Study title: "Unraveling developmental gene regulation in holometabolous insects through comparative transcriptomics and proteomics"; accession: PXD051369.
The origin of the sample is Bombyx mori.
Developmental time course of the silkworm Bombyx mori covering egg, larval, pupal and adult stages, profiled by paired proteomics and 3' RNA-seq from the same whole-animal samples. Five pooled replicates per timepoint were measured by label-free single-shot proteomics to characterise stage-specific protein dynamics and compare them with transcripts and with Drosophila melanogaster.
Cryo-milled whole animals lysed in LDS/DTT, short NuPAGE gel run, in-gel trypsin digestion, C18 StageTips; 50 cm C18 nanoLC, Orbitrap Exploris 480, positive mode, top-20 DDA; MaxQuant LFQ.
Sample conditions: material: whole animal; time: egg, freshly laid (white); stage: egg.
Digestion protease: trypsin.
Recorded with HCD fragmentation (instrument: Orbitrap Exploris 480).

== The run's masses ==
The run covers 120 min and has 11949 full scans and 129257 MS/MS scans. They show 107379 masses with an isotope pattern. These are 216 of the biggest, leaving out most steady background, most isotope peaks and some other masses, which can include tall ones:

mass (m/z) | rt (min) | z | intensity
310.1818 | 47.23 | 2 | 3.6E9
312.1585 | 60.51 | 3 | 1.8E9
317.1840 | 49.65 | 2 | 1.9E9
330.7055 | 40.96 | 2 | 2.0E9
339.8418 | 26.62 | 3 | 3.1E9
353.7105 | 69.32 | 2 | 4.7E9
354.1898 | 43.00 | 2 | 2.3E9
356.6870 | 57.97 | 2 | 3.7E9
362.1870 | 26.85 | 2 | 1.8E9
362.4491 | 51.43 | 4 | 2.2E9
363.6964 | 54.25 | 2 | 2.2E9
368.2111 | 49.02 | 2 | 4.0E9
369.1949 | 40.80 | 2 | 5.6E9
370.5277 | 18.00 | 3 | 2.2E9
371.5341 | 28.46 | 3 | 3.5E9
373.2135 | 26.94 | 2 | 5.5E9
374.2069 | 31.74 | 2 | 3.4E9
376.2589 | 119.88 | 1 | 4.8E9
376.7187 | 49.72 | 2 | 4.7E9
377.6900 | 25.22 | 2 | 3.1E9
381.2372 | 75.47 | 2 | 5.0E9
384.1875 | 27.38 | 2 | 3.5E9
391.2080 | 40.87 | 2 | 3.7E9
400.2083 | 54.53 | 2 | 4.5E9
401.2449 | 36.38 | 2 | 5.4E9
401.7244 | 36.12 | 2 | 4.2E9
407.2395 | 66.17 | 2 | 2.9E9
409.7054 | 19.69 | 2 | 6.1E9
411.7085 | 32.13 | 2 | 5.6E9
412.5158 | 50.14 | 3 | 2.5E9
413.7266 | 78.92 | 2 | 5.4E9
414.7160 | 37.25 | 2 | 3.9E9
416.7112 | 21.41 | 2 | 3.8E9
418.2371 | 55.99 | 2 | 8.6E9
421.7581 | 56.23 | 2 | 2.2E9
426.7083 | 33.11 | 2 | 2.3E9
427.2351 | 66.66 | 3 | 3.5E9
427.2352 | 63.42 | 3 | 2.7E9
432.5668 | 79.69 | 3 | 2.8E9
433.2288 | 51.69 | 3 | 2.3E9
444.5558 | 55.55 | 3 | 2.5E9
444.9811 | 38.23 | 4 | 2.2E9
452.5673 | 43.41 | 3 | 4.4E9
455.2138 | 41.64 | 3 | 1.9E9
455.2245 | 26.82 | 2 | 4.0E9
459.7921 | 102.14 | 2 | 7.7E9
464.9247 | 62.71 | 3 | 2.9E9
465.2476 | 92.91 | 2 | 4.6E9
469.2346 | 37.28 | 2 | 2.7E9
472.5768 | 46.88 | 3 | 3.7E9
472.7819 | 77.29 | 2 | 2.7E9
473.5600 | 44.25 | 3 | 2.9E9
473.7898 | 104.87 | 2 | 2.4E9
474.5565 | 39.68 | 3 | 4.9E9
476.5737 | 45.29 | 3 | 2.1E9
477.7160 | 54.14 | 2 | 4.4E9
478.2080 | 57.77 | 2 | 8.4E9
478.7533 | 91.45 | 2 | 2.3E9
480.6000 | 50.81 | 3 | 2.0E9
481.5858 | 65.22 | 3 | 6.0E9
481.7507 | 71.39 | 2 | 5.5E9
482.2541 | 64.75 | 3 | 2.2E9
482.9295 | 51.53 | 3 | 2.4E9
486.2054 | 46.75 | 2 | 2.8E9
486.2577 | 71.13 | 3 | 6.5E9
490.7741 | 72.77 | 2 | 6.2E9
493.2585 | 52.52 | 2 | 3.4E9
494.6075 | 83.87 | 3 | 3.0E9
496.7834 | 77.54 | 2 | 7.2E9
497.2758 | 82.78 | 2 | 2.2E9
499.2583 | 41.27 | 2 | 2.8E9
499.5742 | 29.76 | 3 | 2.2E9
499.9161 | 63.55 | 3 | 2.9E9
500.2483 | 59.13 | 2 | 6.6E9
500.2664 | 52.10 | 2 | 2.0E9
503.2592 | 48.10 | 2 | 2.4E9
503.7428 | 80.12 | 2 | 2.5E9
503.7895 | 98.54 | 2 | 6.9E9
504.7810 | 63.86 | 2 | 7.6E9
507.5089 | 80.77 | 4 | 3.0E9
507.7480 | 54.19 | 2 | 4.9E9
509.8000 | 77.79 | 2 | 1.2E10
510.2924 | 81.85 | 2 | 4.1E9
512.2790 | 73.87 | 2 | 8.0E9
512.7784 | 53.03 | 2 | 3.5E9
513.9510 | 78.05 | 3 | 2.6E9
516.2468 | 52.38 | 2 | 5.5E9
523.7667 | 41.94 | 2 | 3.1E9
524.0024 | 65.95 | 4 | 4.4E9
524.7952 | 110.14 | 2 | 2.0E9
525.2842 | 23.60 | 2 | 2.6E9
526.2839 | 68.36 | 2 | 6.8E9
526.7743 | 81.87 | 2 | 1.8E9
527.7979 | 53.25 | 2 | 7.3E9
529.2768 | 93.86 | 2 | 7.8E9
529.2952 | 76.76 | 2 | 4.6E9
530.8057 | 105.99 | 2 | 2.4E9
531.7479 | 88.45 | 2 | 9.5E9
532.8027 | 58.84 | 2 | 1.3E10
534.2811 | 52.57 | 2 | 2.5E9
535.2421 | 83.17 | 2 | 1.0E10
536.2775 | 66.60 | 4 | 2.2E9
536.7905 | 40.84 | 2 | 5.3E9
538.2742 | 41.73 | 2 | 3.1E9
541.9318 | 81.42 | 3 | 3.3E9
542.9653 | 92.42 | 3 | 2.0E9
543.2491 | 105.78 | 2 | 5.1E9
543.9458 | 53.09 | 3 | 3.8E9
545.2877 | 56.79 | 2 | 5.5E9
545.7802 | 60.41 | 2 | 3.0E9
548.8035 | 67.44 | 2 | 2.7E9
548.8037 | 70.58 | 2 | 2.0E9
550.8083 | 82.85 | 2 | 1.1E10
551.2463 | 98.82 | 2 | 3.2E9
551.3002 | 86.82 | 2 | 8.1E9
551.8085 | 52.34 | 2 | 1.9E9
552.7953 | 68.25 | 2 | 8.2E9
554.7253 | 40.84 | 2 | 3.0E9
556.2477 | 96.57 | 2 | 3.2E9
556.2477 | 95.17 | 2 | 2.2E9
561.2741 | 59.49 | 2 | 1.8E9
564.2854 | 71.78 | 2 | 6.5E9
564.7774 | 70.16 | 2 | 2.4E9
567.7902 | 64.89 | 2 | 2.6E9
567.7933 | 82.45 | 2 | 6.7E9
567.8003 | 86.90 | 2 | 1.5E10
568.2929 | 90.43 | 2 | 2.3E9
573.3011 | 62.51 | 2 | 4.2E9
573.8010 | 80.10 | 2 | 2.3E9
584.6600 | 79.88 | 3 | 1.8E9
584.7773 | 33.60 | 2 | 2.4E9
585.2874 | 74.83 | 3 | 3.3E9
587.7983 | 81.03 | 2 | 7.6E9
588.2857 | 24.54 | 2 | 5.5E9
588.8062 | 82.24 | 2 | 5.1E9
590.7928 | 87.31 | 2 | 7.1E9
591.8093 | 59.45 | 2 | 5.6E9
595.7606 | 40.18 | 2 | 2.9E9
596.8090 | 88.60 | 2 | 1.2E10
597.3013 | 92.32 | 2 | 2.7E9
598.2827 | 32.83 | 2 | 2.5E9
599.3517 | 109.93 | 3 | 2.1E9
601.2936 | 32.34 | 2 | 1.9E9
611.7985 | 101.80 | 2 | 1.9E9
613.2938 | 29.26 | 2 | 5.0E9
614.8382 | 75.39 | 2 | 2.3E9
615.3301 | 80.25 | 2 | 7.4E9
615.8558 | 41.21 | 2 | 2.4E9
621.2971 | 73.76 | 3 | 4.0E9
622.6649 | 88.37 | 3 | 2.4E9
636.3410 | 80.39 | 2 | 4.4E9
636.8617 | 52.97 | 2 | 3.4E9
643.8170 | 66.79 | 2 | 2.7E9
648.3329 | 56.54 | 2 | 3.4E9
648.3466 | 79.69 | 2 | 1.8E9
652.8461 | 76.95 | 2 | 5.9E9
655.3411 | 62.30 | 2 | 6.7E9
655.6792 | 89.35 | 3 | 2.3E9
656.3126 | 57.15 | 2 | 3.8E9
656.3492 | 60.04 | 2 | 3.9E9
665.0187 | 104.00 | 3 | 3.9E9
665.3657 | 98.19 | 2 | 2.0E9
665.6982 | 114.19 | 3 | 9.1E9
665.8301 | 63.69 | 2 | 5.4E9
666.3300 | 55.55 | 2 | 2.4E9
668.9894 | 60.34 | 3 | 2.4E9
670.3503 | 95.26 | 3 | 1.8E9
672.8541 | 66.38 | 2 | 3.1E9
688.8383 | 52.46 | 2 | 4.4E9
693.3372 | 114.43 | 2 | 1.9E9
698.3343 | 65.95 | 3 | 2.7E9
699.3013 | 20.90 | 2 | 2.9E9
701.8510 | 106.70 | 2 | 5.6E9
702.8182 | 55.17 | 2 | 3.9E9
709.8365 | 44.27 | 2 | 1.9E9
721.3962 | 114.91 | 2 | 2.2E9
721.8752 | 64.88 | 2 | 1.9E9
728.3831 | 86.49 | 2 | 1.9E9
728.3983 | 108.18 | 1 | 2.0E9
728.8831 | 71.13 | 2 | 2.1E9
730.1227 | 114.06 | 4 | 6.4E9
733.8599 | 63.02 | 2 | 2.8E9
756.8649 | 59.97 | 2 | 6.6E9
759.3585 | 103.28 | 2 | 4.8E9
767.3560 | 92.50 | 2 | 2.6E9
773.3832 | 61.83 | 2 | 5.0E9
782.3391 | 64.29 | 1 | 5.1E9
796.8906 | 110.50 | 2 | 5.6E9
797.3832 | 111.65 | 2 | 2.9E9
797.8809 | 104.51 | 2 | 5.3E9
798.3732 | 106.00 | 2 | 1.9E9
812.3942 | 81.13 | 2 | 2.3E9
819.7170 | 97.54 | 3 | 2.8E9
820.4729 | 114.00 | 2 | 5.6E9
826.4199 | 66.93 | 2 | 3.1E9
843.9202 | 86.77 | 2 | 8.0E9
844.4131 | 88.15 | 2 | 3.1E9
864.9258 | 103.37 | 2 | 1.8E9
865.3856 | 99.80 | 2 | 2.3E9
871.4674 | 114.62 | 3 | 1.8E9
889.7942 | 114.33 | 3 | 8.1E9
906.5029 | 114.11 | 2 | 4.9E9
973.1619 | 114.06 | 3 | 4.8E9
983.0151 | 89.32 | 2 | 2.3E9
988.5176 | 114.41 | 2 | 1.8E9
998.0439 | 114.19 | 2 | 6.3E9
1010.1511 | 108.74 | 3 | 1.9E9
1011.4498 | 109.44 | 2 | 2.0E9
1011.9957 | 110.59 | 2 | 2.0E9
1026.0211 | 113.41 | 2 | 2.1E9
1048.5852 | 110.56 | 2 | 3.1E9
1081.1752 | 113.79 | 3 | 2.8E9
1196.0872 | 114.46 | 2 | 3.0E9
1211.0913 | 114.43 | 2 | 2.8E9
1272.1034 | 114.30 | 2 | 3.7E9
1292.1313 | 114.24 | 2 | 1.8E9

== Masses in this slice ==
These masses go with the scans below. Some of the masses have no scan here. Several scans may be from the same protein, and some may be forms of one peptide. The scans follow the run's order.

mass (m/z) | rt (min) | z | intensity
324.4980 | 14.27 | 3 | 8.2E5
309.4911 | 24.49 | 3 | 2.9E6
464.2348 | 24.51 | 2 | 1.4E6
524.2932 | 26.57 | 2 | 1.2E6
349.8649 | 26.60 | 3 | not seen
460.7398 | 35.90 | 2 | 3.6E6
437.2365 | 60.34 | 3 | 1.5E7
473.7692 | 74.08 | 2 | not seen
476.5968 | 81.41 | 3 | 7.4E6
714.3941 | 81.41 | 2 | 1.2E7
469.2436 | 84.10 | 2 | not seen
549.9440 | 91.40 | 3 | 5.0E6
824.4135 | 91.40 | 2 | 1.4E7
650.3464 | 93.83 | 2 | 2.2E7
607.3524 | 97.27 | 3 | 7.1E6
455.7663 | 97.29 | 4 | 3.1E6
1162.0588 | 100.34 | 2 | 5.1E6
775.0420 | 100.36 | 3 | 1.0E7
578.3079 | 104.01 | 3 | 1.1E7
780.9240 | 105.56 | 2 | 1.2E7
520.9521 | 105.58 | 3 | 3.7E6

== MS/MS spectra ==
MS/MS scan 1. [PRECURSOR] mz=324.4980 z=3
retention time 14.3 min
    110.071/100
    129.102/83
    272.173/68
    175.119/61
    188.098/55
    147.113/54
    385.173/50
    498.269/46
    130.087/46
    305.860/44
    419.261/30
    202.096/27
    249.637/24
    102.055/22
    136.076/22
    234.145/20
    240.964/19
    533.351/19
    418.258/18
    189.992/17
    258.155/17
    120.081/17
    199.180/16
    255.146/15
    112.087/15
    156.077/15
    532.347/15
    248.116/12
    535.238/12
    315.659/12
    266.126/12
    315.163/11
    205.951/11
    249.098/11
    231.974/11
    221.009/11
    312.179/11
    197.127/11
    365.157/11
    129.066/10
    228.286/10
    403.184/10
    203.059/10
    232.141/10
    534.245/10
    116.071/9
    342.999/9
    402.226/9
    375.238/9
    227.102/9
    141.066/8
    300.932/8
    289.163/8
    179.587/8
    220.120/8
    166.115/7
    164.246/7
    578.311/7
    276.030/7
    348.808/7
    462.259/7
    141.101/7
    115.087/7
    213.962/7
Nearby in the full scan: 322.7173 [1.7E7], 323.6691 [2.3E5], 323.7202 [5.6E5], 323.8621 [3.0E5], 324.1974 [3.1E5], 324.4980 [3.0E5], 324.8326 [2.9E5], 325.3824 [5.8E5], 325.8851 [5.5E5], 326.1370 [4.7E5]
Interpretation: HQHAPEPR, probability 95%
Source protein: LsmAD domain-containing protein (A0A8R2M2H2)
Peak assignments:
- 102.055: imm(E)
- 110.071: imm(H)
- 112.087: imm(R-NH3)
- 175.119: y1
- 202.096: b3 2+
- 248.116: b2-H2O
- 249.098: b2-NH3
- 249.637: y4 2+
- 255.146: y2-NH3
- 266.126: b2
- 272.173: y2
- 385.173: b3-H2O
- 403.184: b3
- 498.269: y4

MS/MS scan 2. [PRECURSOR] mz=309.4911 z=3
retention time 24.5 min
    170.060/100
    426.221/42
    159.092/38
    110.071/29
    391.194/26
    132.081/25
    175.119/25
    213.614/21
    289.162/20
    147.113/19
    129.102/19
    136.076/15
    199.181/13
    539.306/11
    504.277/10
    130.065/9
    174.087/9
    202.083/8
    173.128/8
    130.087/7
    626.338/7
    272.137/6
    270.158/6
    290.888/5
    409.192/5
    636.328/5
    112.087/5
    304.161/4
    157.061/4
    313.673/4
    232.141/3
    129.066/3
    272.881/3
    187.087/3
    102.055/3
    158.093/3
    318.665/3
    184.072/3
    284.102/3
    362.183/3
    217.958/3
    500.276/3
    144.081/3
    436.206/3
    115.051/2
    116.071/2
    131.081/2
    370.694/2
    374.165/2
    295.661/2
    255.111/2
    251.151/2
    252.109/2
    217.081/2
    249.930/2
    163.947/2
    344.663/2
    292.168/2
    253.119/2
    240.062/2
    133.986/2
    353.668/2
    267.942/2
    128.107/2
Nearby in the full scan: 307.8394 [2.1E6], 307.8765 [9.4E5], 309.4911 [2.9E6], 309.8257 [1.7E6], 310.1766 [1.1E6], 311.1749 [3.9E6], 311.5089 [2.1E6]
Interpretation: WNSIHNR, probability 99%
Source protein: Platelet-activating factor acetylhydrolase alpha subunit-like protein (733103, Q1HQ79)
Peak assignments:
- 110.071: imm(H)
- 112.087: imm(R-NH3)
- 158.093: y1-NH3
- 159.092: imm(W)
- 175.119: y1
- 213.614: y3 2+
- 270.158: y4 2+
- 272.137: y2-NH3
- 284.102: b2-NH3
- 289.162: y2
- 313.673: y5 2+
- 362.183: y6-NH3 2+
- 370.694: y6 2+
- 409.192: y3-NH3
- 426.221: y3
- 539.306: y4
- 626.338: y5

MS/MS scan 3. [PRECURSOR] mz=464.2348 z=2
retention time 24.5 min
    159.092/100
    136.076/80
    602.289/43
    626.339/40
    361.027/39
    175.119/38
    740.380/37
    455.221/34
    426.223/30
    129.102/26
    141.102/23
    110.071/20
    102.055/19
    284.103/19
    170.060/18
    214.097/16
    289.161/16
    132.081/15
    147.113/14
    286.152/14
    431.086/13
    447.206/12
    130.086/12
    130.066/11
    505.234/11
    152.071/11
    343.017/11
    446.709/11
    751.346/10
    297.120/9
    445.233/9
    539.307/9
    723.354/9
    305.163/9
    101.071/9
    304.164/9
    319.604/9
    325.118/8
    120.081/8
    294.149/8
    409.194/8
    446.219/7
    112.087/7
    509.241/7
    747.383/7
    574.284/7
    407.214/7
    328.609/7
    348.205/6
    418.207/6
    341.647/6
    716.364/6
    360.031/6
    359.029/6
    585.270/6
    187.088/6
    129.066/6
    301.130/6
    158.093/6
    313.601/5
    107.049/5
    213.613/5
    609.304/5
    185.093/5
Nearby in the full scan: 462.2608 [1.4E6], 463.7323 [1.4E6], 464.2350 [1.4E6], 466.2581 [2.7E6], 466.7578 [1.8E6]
Interpretation: WNSIHNR selected as M+1, probability 99%
Source protein: Platelet-activating factor acetylhydrolase alpha subunit-like protein (733103, Q1HQ79)
Peak assignments:
- 110.071: imm(H)
- 112.087: imm(R-NH3)
- 158.093: y1-NH3
- 159.092: imm(W)
- 175.119: y1
- 284.103: b2-NH3
- 289.161: y2
- 301.130: b2
- 305.163: y5-NH3 2+
- 409.194: y3-NH3
- 426.223: y3
- 455.221: precursor-NH3 2+
- 539.307: y4
- 609.304: y5-NH3
- 626.339: y5
- 723.354: y6-NH3
- 740.380: y6

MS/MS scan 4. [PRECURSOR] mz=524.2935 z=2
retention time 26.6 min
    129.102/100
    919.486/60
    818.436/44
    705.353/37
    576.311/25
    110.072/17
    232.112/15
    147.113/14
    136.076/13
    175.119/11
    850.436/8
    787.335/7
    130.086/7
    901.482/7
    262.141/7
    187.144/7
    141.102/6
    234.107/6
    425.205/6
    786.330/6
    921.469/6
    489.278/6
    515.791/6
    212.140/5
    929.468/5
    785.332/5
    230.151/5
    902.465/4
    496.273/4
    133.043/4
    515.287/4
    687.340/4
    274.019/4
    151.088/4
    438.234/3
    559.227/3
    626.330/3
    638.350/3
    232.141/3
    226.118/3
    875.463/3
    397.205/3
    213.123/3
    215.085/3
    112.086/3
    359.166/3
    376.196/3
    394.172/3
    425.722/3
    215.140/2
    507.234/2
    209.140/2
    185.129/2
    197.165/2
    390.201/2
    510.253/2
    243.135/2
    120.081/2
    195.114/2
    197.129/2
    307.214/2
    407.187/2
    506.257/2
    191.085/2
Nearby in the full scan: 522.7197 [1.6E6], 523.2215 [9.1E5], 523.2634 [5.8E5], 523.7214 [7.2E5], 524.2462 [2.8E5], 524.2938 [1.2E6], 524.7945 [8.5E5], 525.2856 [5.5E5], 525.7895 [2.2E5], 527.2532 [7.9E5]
Interpretation: KTIESINSR, probability 99%
Source protein: Large ribosomal subunit protein eL30 (RpL30, Q5UAQ8)
Peak assignments:
- 112.086: imm(R-NH3)
- 175.119: y1
- 187.144: int. TI-CO
- 197.129: int. TI-H2O
- 212.140: b2-H2O
- 213.123: b2-NH3
- 215.140: int. TI
- 230.151: b2
- 243.135: int. IE
- 359.166: y3-NH3
- 376.196: y3
- 489.278: y4
- 515.287: precursor-H2O 2+
- 576.311: y5
- 687.340: y6-H2O
- 705.353: y6
- 818.436: y7
- 901.482: y8-H2O
- 902.465: y8-NH3
- 919.486: y8
Looks chimeric with: KAPDTVYQK (2+, m/z 525.29): y1 147.113, y3 438.234, y5 638.350, y7 850.436, y8 921.469

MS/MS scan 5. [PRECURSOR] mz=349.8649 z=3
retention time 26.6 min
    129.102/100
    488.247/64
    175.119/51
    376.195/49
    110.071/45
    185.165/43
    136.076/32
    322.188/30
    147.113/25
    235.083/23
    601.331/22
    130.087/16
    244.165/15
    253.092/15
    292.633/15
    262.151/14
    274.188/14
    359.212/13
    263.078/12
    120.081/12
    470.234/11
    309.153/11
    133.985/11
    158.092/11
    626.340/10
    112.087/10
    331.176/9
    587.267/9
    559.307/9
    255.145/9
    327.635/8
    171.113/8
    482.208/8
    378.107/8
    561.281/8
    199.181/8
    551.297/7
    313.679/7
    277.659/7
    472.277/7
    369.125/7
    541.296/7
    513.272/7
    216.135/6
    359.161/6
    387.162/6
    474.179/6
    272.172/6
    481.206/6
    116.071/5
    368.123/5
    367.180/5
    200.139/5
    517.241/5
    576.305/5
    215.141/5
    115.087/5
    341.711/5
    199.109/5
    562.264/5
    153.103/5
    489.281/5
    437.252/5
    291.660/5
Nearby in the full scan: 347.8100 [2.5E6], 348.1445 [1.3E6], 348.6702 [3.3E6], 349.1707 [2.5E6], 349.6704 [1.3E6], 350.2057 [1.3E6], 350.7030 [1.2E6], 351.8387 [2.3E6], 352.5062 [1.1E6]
Same neutral mass as scan 4, at another charge and at about the same time. The peaks in common include scan 4's y1, y3, y4 and y5.
Interpretation: KTIESINSR, probability 99%
Source protein: Large ribosomal subunit protein eL30 (RpL30, Q5UAQ8)
Peak assignments:
- 112.087: imm(R-NH3)
- 158.092: y1-NH3
- 175.119: y1
- 262.151: y2
- 376.195: y3
- 472.277: b4
- 489.281: y4
- 541.296: b5-H2O
- 559.307: b5
- 576.305: y5

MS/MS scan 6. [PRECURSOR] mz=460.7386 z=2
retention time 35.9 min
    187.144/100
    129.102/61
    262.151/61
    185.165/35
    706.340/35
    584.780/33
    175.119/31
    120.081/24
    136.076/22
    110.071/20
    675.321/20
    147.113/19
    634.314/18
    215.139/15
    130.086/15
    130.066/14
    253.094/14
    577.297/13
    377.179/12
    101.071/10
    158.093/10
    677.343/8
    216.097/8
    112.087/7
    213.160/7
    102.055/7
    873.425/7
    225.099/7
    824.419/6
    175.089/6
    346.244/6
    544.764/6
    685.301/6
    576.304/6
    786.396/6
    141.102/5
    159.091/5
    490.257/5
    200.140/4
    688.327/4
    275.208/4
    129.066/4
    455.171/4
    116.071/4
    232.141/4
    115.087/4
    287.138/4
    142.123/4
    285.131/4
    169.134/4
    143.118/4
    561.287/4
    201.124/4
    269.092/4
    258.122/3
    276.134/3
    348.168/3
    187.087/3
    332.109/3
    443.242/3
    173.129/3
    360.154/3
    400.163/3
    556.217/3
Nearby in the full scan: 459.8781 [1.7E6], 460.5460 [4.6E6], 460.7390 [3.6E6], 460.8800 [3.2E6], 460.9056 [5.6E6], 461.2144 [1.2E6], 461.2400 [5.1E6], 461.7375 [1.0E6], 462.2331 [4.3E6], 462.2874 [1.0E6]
Interpretation: TIESIN[+0.9840]SR, probability 99%
Source protein: Large ribosomal subunit protein eL30 (RpL30, Q5UAQ8)
Peak assignments:
- 102.055: imm(E)
- 112.087: imm(R-NH3)
- 158.093: y1-NH3
- 175.119: y1
- 187.144: a2
- 215.139: b2
- 262.151: y2
- 360.154: y3-NH3
- 377.179: y3
- 577.297: y5
- 688.327: y6-H2O
- 706.340: y6

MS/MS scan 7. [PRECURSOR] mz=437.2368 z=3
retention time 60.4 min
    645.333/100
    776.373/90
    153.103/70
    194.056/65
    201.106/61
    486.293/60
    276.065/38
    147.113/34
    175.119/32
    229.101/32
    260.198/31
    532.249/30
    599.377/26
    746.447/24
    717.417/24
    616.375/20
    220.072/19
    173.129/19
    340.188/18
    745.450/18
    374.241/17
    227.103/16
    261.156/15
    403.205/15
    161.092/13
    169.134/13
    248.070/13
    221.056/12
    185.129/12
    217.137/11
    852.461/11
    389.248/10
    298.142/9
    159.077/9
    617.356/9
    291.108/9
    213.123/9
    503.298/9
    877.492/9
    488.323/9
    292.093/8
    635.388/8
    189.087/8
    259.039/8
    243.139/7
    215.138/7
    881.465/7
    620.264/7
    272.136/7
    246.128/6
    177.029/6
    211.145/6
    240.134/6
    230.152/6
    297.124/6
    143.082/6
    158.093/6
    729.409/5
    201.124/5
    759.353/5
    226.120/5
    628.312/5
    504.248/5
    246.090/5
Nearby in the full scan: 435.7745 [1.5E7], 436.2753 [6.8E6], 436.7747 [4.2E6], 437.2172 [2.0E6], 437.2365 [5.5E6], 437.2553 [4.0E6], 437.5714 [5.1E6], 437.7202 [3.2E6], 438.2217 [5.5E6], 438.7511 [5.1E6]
Interpretation: TSLMNQFVNKK, probability 90%
Source protein: Rab7 (732902, Q1HQ77)
Peak assignments:
- 147.113: y1
- 161.092: a2
- 189.087: b2
- 389.248: y3
- 488.323: y4
- 635.388: y5
- 877.492: y7

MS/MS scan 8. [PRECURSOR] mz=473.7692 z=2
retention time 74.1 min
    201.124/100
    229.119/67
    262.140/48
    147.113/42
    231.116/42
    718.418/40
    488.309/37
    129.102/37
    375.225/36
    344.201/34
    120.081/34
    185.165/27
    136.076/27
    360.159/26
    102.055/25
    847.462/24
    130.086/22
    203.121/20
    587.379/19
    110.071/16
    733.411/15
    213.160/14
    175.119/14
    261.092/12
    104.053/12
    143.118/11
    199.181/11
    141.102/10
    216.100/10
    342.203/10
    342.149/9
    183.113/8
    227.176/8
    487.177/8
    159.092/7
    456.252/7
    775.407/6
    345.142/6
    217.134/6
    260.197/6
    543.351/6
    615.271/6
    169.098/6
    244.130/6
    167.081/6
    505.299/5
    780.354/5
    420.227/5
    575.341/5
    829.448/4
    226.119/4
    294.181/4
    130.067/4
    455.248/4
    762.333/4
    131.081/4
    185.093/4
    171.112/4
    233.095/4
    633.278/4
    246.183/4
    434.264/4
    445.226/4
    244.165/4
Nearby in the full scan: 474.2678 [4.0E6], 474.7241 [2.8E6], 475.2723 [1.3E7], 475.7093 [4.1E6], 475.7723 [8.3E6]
Interpretation: VEMVLIDK, probability 99%
Source protein: Platelet-activating factor acetylhydrolase alpha subunit-like protein (733103, Q1HQ79)
Peak assignments:
- 102.055: imm(E)
- 104.053: imm(M)
- 129.102: y1-H2O
- 130.086: y1-NH3
- 147.113: y1
- 185.165: int. VL-CO
- 199.181: int. LI-CO
- 201.124: a2
- 203.121: int. MV-CO
- 213.160: int. VL
- 227.176: int. LI
- 229.119: b2
- 231.116: int. MV
- 233.095: int. EM-CO
- 244.130: y2-H2O
- 261.092: int. EM
- 262.140: y2
- 342.149: b3-H2O
- 342.203: int. LID
- 344.201: int. MVL
- 360.159: b3
- 375.225: y3
- 488.309: y4
- 587.379: y5
- 718.418: y6
- 829.448: y7-H2O
- 847.462: y7

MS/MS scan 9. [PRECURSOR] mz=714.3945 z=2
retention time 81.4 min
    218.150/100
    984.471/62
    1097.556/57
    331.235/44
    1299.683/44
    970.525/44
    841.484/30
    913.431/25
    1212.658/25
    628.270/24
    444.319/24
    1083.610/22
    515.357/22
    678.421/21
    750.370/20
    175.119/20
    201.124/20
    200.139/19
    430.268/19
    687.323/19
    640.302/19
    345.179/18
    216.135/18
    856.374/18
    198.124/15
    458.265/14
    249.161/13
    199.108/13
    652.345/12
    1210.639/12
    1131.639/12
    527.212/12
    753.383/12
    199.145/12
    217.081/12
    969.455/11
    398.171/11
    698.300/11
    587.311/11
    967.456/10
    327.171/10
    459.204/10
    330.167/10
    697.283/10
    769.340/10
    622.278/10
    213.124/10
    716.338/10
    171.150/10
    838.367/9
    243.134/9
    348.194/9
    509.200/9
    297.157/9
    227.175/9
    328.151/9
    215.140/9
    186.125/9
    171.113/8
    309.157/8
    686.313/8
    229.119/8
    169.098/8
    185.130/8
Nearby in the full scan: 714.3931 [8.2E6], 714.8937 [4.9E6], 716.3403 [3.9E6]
Interpretation: KSEIEYYALLAK, probability 99%
Source protein: Large ribosomal subunit protein eL30 (RpL30, Q5UAQ8)
Peak assignments:
- 185.130: int. AL
- 198.124: b2-H2O
- 199.108: b2-NH3
- 200.139: y2-H2O
- 201.124: y2-NH3
- 215.140: int. EI-CO
- 216.135: b2
- 217.081: int. SE
- 218.150: y2
- 227.175: int. LL
- 243.134: int. EI
- 327.171: b3-H2O
- 328.151: b3-NH3
- 330.167: int. SEI
- 331.235: y3
- 345.179: b3
- 348.194: int. YAL
- 398.171: int. YYA
- 430.268: a4
- 444.319: y4
- 458.265: b4
- 515.357: y5
- 527.212: int. EYYA
- 587.311: b5
- 678.421: y6
- 750.370: b6
- 841.484: y7
- 913.431: b7
- 970.525: y8
- 984.471: b8
- 1083.610: y9
- 1097.556: b9
- 1210.639: b10
- 1212.658: y10
- 1299.683: y11

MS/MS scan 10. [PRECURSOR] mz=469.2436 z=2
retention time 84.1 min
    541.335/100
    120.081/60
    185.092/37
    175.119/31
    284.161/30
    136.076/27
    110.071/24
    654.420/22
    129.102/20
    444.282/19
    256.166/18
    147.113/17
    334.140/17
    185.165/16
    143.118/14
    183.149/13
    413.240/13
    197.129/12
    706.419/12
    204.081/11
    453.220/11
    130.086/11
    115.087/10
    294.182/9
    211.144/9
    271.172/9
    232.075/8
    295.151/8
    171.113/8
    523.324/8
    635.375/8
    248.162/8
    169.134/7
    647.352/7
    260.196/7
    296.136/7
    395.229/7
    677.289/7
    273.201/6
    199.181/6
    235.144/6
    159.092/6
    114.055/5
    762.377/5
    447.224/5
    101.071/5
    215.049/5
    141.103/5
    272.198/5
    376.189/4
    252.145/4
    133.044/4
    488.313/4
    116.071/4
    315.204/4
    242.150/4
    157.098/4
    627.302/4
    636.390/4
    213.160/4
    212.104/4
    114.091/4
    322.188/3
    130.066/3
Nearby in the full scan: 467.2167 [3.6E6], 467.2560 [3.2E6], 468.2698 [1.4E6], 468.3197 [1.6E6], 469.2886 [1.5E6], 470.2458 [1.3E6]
Interpretation: AC[+57.0215]AFDLLK, probability 99%
Source protein: Golgi apparatus protein 1 (A0A8R1WLR2)
Peak assignments:
- 120.081: imm(F)
- 129.102: y1-H2O
- 130.086: y1-NH3
- 133.044: imm(C(cam))
- 147.113: y1
- 204.081: a2
- 232.075: b2
- 260.196: y2
- 488.313: y4
- 635.375: y5
- 706.419: y6

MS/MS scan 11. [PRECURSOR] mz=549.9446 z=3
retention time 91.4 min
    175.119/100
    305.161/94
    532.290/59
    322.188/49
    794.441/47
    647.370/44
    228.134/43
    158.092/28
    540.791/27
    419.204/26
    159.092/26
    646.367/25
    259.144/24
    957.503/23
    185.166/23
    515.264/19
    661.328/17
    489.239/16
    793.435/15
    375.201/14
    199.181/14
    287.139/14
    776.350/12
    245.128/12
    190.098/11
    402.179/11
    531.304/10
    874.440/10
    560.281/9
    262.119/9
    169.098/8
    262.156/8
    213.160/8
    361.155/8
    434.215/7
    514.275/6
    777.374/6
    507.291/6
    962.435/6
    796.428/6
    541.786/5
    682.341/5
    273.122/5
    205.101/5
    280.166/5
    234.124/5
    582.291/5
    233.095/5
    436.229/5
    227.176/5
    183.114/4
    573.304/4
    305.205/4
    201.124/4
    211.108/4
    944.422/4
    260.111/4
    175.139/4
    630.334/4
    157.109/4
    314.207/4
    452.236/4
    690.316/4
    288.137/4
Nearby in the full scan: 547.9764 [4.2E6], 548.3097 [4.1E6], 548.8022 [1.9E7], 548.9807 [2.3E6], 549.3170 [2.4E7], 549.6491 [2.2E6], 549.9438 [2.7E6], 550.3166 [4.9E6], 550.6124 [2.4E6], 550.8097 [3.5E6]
Interpretation: IVTMQIWDTAGQER, probability 99%
Source protein: Rab7 (732902, Q1HQ77)
Peak assignments:
- 157.109: y1-H2O
- 158.092: y1-NH3
- 159.092: imm(W)
- 175.119: y1
- 185.166: a2
- 213.160: b2
- 245.128: y4 2+
- 287.139: y2-NH3
- 314.207: b3
- 361.155: int. TMQ
- 489.239: y4
- 560.281: y5
- 573.304: b5
- 661.328: y6
- 776.350: y7
- 944.422: y8-H2O
- 962.435: y8

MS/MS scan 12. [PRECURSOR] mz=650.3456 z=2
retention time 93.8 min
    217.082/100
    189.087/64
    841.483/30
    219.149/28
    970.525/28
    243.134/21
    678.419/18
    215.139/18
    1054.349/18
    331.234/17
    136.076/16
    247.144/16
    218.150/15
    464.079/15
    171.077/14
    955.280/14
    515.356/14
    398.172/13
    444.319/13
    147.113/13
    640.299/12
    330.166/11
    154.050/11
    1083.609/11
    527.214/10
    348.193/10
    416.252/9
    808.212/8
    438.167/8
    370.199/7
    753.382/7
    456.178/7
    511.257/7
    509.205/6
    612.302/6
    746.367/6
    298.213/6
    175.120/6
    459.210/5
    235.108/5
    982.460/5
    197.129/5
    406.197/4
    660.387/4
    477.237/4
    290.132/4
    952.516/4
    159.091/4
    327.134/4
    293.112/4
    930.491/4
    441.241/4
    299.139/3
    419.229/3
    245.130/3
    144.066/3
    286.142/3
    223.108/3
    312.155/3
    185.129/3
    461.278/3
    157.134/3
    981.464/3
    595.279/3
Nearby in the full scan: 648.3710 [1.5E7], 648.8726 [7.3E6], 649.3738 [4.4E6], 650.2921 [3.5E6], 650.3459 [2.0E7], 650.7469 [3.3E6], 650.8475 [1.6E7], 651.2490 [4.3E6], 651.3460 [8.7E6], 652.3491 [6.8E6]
Relative to scan 9, the neutral mass is about 128.10 Da lighter. Recurring here: that scan's y2, y3, y4, y5, y6, y7, y8 and y9. Moved by the same mass: scan 9's b3 to 217.082 (b2 here), b4 to 330.166 (b3 here), b5 to 459.210 (b4 here).
Interpretation: SEIEYYALLAK, probability 99%
Source protein: Large ribosomal subunit protein eL30 (RpL30, Q5UAQ8)
Peak assignments:
- 136.076: imm(Y)
- 147.113: y1
- 157.134: int. AL-CO
- 185.129: int. AL
- 189.087: a2
- 215.139: int. EI-CO
- 217.082: b2
- 218.150: y2
- 235.108: int. YA
- 243.134: int. EI
- 293.112: int. EY
- 298.213: int. ALL
- 299.139: int. YY-CO
- 312.155: b3-H2O
- 327.134: int. YY
- 330.166: b3
- 331.234: y3
- 348.193: int. YAL
- 398.172: int. YYA
- 406.197: int. IEY
- 438.167: int. EYY-H2O
- 444.319: y4
- 456.178: int. EYY
- 459.210: b4
- 461.278: int. YALL
- 511.257: int. YYAL
- 515.356: y5
- 527.214: int. EYYA
- 678.419: y6
- 841.483: y7
- 952.516: y8-H2O
- 970.525: y8
- 1083.609: y9

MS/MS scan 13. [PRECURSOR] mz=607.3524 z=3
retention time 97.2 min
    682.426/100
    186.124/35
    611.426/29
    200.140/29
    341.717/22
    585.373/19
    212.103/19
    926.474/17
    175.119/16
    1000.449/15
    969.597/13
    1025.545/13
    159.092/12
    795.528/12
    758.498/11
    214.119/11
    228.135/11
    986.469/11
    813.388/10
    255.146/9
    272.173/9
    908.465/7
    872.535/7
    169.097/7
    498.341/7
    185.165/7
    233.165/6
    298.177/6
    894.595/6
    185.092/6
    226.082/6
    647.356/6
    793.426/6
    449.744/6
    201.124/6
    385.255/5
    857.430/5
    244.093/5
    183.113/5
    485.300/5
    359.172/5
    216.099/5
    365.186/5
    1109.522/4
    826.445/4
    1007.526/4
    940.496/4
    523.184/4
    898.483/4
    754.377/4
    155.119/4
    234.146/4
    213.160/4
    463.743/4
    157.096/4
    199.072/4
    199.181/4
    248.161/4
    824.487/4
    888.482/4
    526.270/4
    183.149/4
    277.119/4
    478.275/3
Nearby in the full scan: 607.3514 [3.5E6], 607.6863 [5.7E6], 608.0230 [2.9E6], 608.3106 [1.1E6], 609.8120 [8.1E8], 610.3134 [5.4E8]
Interpretation: EKHPSAYIVLPSLLPR, probability 99%
Source protein: Platelet-activating factor acetylhydrolase alpha subunit-like protein (733103, Q1HQ79)
Peak assignments:
- 175.119: y1
- 255.146: y2-NH3
- 272.173: y2
- 298.177: int. LPS
- 341.717: y6 2+
- 385.255: y3
- 463.743: b8 2+
- 498.341: y4
- 585.373: y5
- 682.426: y6
- 813.388: b7
- 898.483: a8
- 908.465: b8-H2O
- 926.474: b8
- 1007.526: b9-H2O
- 1025.545: b9

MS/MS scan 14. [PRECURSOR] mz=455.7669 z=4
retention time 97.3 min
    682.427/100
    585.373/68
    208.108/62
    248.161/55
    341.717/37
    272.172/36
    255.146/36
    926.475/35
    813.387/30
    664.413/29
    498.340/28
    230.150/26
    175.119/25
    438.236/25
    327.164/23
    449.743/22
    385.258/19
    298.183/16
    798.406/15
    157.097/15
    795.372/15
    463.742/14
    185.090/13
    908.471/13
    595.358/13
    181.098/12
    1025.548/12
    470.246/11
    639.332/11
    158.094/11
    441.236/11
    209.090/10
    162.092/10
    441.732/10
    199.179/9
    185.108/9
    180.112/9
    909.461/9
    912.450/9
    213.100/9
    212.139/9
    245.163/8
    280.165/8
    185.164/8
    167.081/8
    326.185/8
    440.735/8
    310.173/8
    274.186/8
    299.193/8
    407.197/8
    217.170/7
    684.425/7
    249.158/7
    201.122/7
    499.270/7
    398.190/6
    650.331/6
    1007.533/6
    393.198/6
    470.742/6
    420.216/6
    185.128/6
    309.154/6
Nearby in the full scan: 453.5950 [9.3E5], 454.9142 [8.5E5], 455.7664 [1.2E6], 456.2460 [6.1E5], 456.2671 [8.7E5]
Same neutral mass as scan 13, at another charge and at about the same time. Shared peaks include that scan's b9, y1, y2, y3, y4, y5, y6 and y6 2+.
Interpretation: EKHPSAYIVLPSLLPR, probability 99%
Source protein: Platelet-activating factor acetylhydrolase alpha subunit-like protein (733103, Q1HQ79)
Peak assignments:
- 157.097: int. PS-CO
- 158.094: y1-NH3
- 167.081: int. PS-H2O
- 175.119: y1
- 185.090: int. PS
- 201.122: int. SL
- 230.150: a2
- 255.146: y2-NH3
- 272.172: y2
- 341.717: y6 2+
- 385.258: y3
- 398.190: b7-H2O 2+
- 407.197: b7 2+
- 463.742: b8 2+
- 498.340: y4
- 585.373: y5
- 650.331: b6
- 664.413: y6-H2O
- 682.427: y6
- 795.372: b7-H2O
- 813.387: b7
- 908.471: b8-H2O
- 909.461: b8-NH3
- 926.475: b8
- 1007.533: b9-H2O
- 1025.548: b9

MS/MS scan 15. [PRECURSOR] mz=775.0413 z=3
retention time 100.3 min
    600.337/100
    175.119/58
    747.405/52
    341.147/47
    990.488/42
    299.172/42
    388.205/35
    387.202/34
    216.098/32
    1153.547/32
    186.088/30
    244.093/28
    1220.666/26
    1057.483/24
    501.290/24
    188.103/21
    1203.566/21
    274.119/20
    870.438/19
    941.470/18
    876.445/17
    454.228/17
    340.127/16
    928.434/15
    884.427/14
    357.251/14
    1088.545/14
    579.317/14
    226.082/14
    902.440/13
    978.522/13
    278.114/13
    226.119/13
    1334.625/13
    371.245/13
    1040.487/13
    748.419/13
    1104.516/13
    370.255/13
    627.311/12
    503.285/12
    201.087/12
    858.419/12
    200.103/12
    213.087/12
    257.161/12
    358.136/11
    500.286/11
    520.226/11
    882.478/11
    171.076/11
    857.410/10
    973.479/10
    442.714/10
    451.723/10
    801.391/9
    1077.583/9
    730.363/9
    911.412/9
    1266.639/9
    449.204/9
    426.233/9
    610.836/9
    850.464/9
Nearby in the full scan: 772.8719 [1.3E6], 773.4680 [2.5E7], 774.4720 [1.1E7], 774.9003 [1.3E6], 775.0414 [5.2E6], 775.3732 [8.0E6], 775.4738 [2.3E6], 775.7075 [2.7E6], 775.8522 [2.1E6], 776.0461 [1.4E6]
Interpretation: NALAQETEAELYNEFPDQIK, probability 99%
Source protein: Rab7 (732902, Q1HQ77)
Peak assignments:
- 186.088: b2
- 299.172: b3
- 341.147: int. PDQ
- 454.228: int. PDQI
- 503.285: y4
- 600.337: y5
- 627.311: b6
- 747.405: y6
- 857.410: b8
- 876.445: y7
- 911.412: b9-NH3
- 928.434: b9
- 990.488: y8
- 1057.483: b10
- 1153.547: y9
- 1266.639: y10

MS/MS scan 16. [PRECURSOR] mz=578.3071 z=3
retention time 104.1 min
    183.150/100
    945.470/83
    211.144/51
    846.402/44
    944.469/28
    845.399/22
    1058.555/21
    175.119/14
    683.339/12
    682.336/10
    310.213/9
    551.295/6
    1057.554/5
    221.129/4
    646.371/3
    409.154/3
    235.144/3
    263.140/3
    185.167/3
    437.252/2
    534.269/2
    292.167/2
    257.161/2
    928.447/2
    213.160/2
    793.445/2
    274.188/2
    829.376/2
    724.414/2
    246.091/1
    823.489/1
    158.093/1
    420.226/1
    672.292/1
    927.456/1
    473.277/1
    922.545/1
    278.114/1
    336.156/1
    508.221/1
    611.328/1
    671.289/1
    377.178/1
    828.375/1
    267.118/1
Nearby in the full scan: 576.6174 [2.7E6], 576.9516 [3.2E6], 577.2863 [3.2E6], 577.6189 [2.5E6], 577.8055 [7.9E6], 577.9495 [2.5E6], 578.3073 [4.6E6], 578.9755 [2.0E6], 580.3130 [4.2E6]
Interpretation: TFSAQFEVVLEVAHR, probability 90%
Source protein: LsmAD domain-containing protein (A0A8R2M2H2)
Peak assignments:
- 158.093: y1-NH3
- 175.119: y1
- 221.129: a2
- 336.156: b3
- 611.328: y5
- 724.414: y6
- 823.489: y7
- 922.545: y8

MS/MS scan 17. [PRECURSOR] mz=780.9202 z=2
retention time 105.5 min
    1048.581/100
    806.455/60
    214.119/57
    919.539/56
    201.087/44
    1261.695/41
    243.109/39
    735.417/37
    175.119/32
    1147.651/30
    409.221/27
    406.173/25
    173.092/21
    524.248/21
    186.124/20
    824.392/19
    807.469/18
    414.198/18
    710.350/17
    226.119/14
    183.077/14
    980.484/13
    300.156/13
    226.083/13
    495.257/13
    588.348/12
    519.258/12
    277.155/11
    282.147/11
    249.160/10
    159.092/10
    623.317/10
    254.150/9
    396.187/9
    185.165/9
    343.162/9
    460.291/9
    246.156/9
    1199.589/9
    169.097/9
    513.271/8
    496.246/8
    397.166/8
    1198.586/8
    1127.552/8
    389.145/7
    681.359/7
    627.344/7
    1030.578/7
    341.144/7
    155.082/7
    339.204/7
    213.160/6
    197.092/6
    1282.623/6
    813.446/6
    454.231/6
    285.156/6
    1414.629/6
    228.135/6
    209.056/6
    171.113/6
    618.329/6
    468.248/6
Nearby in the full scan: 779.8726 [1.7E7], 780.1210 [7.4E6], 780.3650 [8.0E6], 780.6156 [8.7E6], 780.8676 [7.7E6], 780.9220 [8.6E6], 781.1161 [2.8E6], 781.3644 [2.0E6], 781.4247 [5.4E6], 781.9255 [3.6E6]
Interpretation: EAVNVELAFQTIAR, probability 99%
Source protein: Rab7 (732902, Q1HQ77)
Peak assignments:
- 171.113: int. AV
- 173.092: a2
- 175.119: y1
- 183.077: b2-H2O
- 186.124: int. VN-CO
- 201.087: b2
- 214.119: int. VN
- 246.156: y2
- 282.147: b3-H2O
- 285.156: int. AVN
- 300.156: b3
- 343.162: int. NVE
- 396.187: b4-H2O
- 414.198: b4
- 460.291: y4
- 495.257: b5-H2O
- 496.246: b5-NH3
- 513.271: b5
- 588.348: y5
- 735.417: y6
- 806.455: y7
- 919.539: y8
- 1030.578: y9-H2O
- 1048.581: y9
- 1147.651: y10
- 1261.695: y11

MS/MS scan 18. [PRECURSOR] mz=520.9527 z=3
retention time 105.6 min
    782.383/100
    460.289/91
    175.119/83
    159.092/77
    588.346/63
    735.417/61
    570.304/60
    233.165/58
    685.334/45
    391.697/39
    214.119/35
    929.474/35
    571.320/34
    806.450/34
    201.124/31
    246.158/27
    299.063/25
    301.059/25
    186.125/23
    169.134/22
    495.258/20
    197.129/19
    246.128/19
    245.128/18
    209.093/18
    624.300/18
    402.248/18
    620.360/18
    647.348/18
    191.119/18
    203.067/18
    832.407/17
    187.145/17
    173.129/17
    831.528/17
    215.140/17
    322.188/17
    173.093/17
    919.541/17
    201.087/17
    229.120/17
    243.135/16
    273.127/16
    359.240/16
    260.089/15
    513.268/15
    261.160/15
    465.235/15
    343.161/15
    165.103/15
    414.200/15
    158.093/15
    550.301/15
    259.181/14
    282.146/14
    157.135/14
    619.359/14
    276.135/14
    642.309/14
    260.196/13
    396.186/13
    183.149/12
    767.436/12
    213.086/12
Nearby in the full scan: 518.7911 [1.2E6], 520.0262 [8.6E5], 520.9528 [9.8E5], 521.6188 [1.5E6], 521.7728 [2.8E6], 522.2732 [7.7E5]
Same neutral mass as scan 17, at another charge and at about the same time. The peaks in common include scan 17's b5, y1, y2, y4, y5, y6, y7 and y8.
Interpretation: EAVNVELAFQTIAR, probability 99%
Source protein: Rab7 (732902, Q1HQ77)
Peak assignments:
- 158.093: y1-NH3
- 173.093: a2
- 175.119: y1
- 201.087: b2
- 246.158: y2
- 282.146: b3-H2O
- 343.161: int. NVE
- 359.240: y3
- 396.186: b4-H2O
- 414.200: b4
- 460.289: y4
- 495.258: b5-H2O
- 513.268: b5
- 571.320: y5-NH3
- 588.346: y5
- 624.300: b6-H2O
- 642.309: b6
- 735.417: y6
- 806.450: y7
- 919.541: y8

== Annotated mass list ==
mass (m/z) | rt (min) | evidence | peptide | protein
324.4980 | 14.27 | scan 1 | HQHAPEPR | LsmAD domain-containing protein (A0A8R2M2H2)
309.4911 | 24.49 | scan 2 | WNSIHNR | Platelet-activating factor acetylhydrolase alpha subunit-like protein (Q1HQ79)
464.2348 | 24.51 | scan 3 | WNSIHNR selected as M+1 | Platelet-activating factor acetylhydrolase alpha subunit-like protein (Q1HQ79)
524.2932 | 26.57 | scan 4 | KTIESINSR | RpL30
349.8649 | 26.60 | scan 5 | KTIESINSR | RpL30
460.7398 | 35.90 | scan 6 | TIESIN[+0.9840]SR | RpL30
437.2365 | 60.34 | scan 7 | TSLMNQFVNKK | Rab7 (Q1HQ77)
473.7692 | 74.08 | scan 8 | VEMVLIDK | Platelet-activating factor acetylhydrolase alpha subunit-like protein (Q1HQ79)
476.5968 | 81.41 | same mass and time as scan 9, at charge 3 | KSEIEYYALLAK | RpL30
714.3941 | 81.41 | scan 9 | KSEIEYYALLAK | RpL30
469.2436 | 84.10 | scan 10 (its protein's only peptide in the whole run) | AC[+57.0215]AFDLLK | Golgi apparatus protein 1 (A0A8R1WLR2) (rests on one peptide)
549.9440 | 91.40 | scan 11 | IVTMQIWDTAGQER | Rab7 (Q1HQ77)
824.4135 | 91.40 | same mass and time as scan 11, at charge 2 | IVTMQIWDTAGQER | Rab7 (Q1HQ77)
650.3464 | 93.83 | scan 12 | SEIEYYALLAK | RpL30
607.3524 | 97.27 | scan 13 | EKHPSAYIVLPSLLPR | Platelet-activating factor acetylhydrolase alpha subunit-like protein (Q1HQ79)
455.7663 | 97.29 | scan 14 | EKHPSAYIVLPSLLPR | Platelet-activating factor acetylhydrolase alpha subunit-like protein (Q1HQ79)
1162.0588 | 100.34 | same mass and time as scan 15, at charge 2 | NALAQETEAELYNEFPDQIK | Rab7 (Q1HQ77)
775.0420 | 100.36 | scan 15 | NALAQETEAELYNEFPDQIK | Rab7 (Q1HQ77)
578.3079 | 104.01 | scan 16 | TFSAQFEVVLEVAHR | LsmAD domain-containing protein (A0A8R2M2H2)
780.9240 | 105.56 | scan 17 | EAVNVELAFQTIAR | Rab7 (Q1HQ77)
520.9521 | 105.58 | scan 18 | EAVNVELAFQTIAR | Rab7 (Q1HQ77)

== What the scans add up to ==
- Scans 1 and 16: 2 peptides of LsmAD domain-containing protein (A0A8R2M2H2). These scans cover residues 58-72 and 414-421 of its 884 residues.
- Scans 2, 3, 8, 13 and 14: 3 peptides of Platelet-activating factor acetylhydrolase alpha subunit-like protein (733103, Q1HQ79). These scans cover residues 19-25, 122-137 and 165-172 of its 225 residues.
- Scans 4, 5, 6, 9 and 12: 4 peptides of Large ribosomal subunit protein eL30 (RpL30, Q5UAQ8). These scans cover residues 9-17 and 57-68 of its 113 residues.
- Scans 7, 11, 15, 17 and 18: 4 peptides of Rab7 (732902, Q1HQ77). These scans cover residues 22-32, 56-69 and 158-191 of its 208 residues.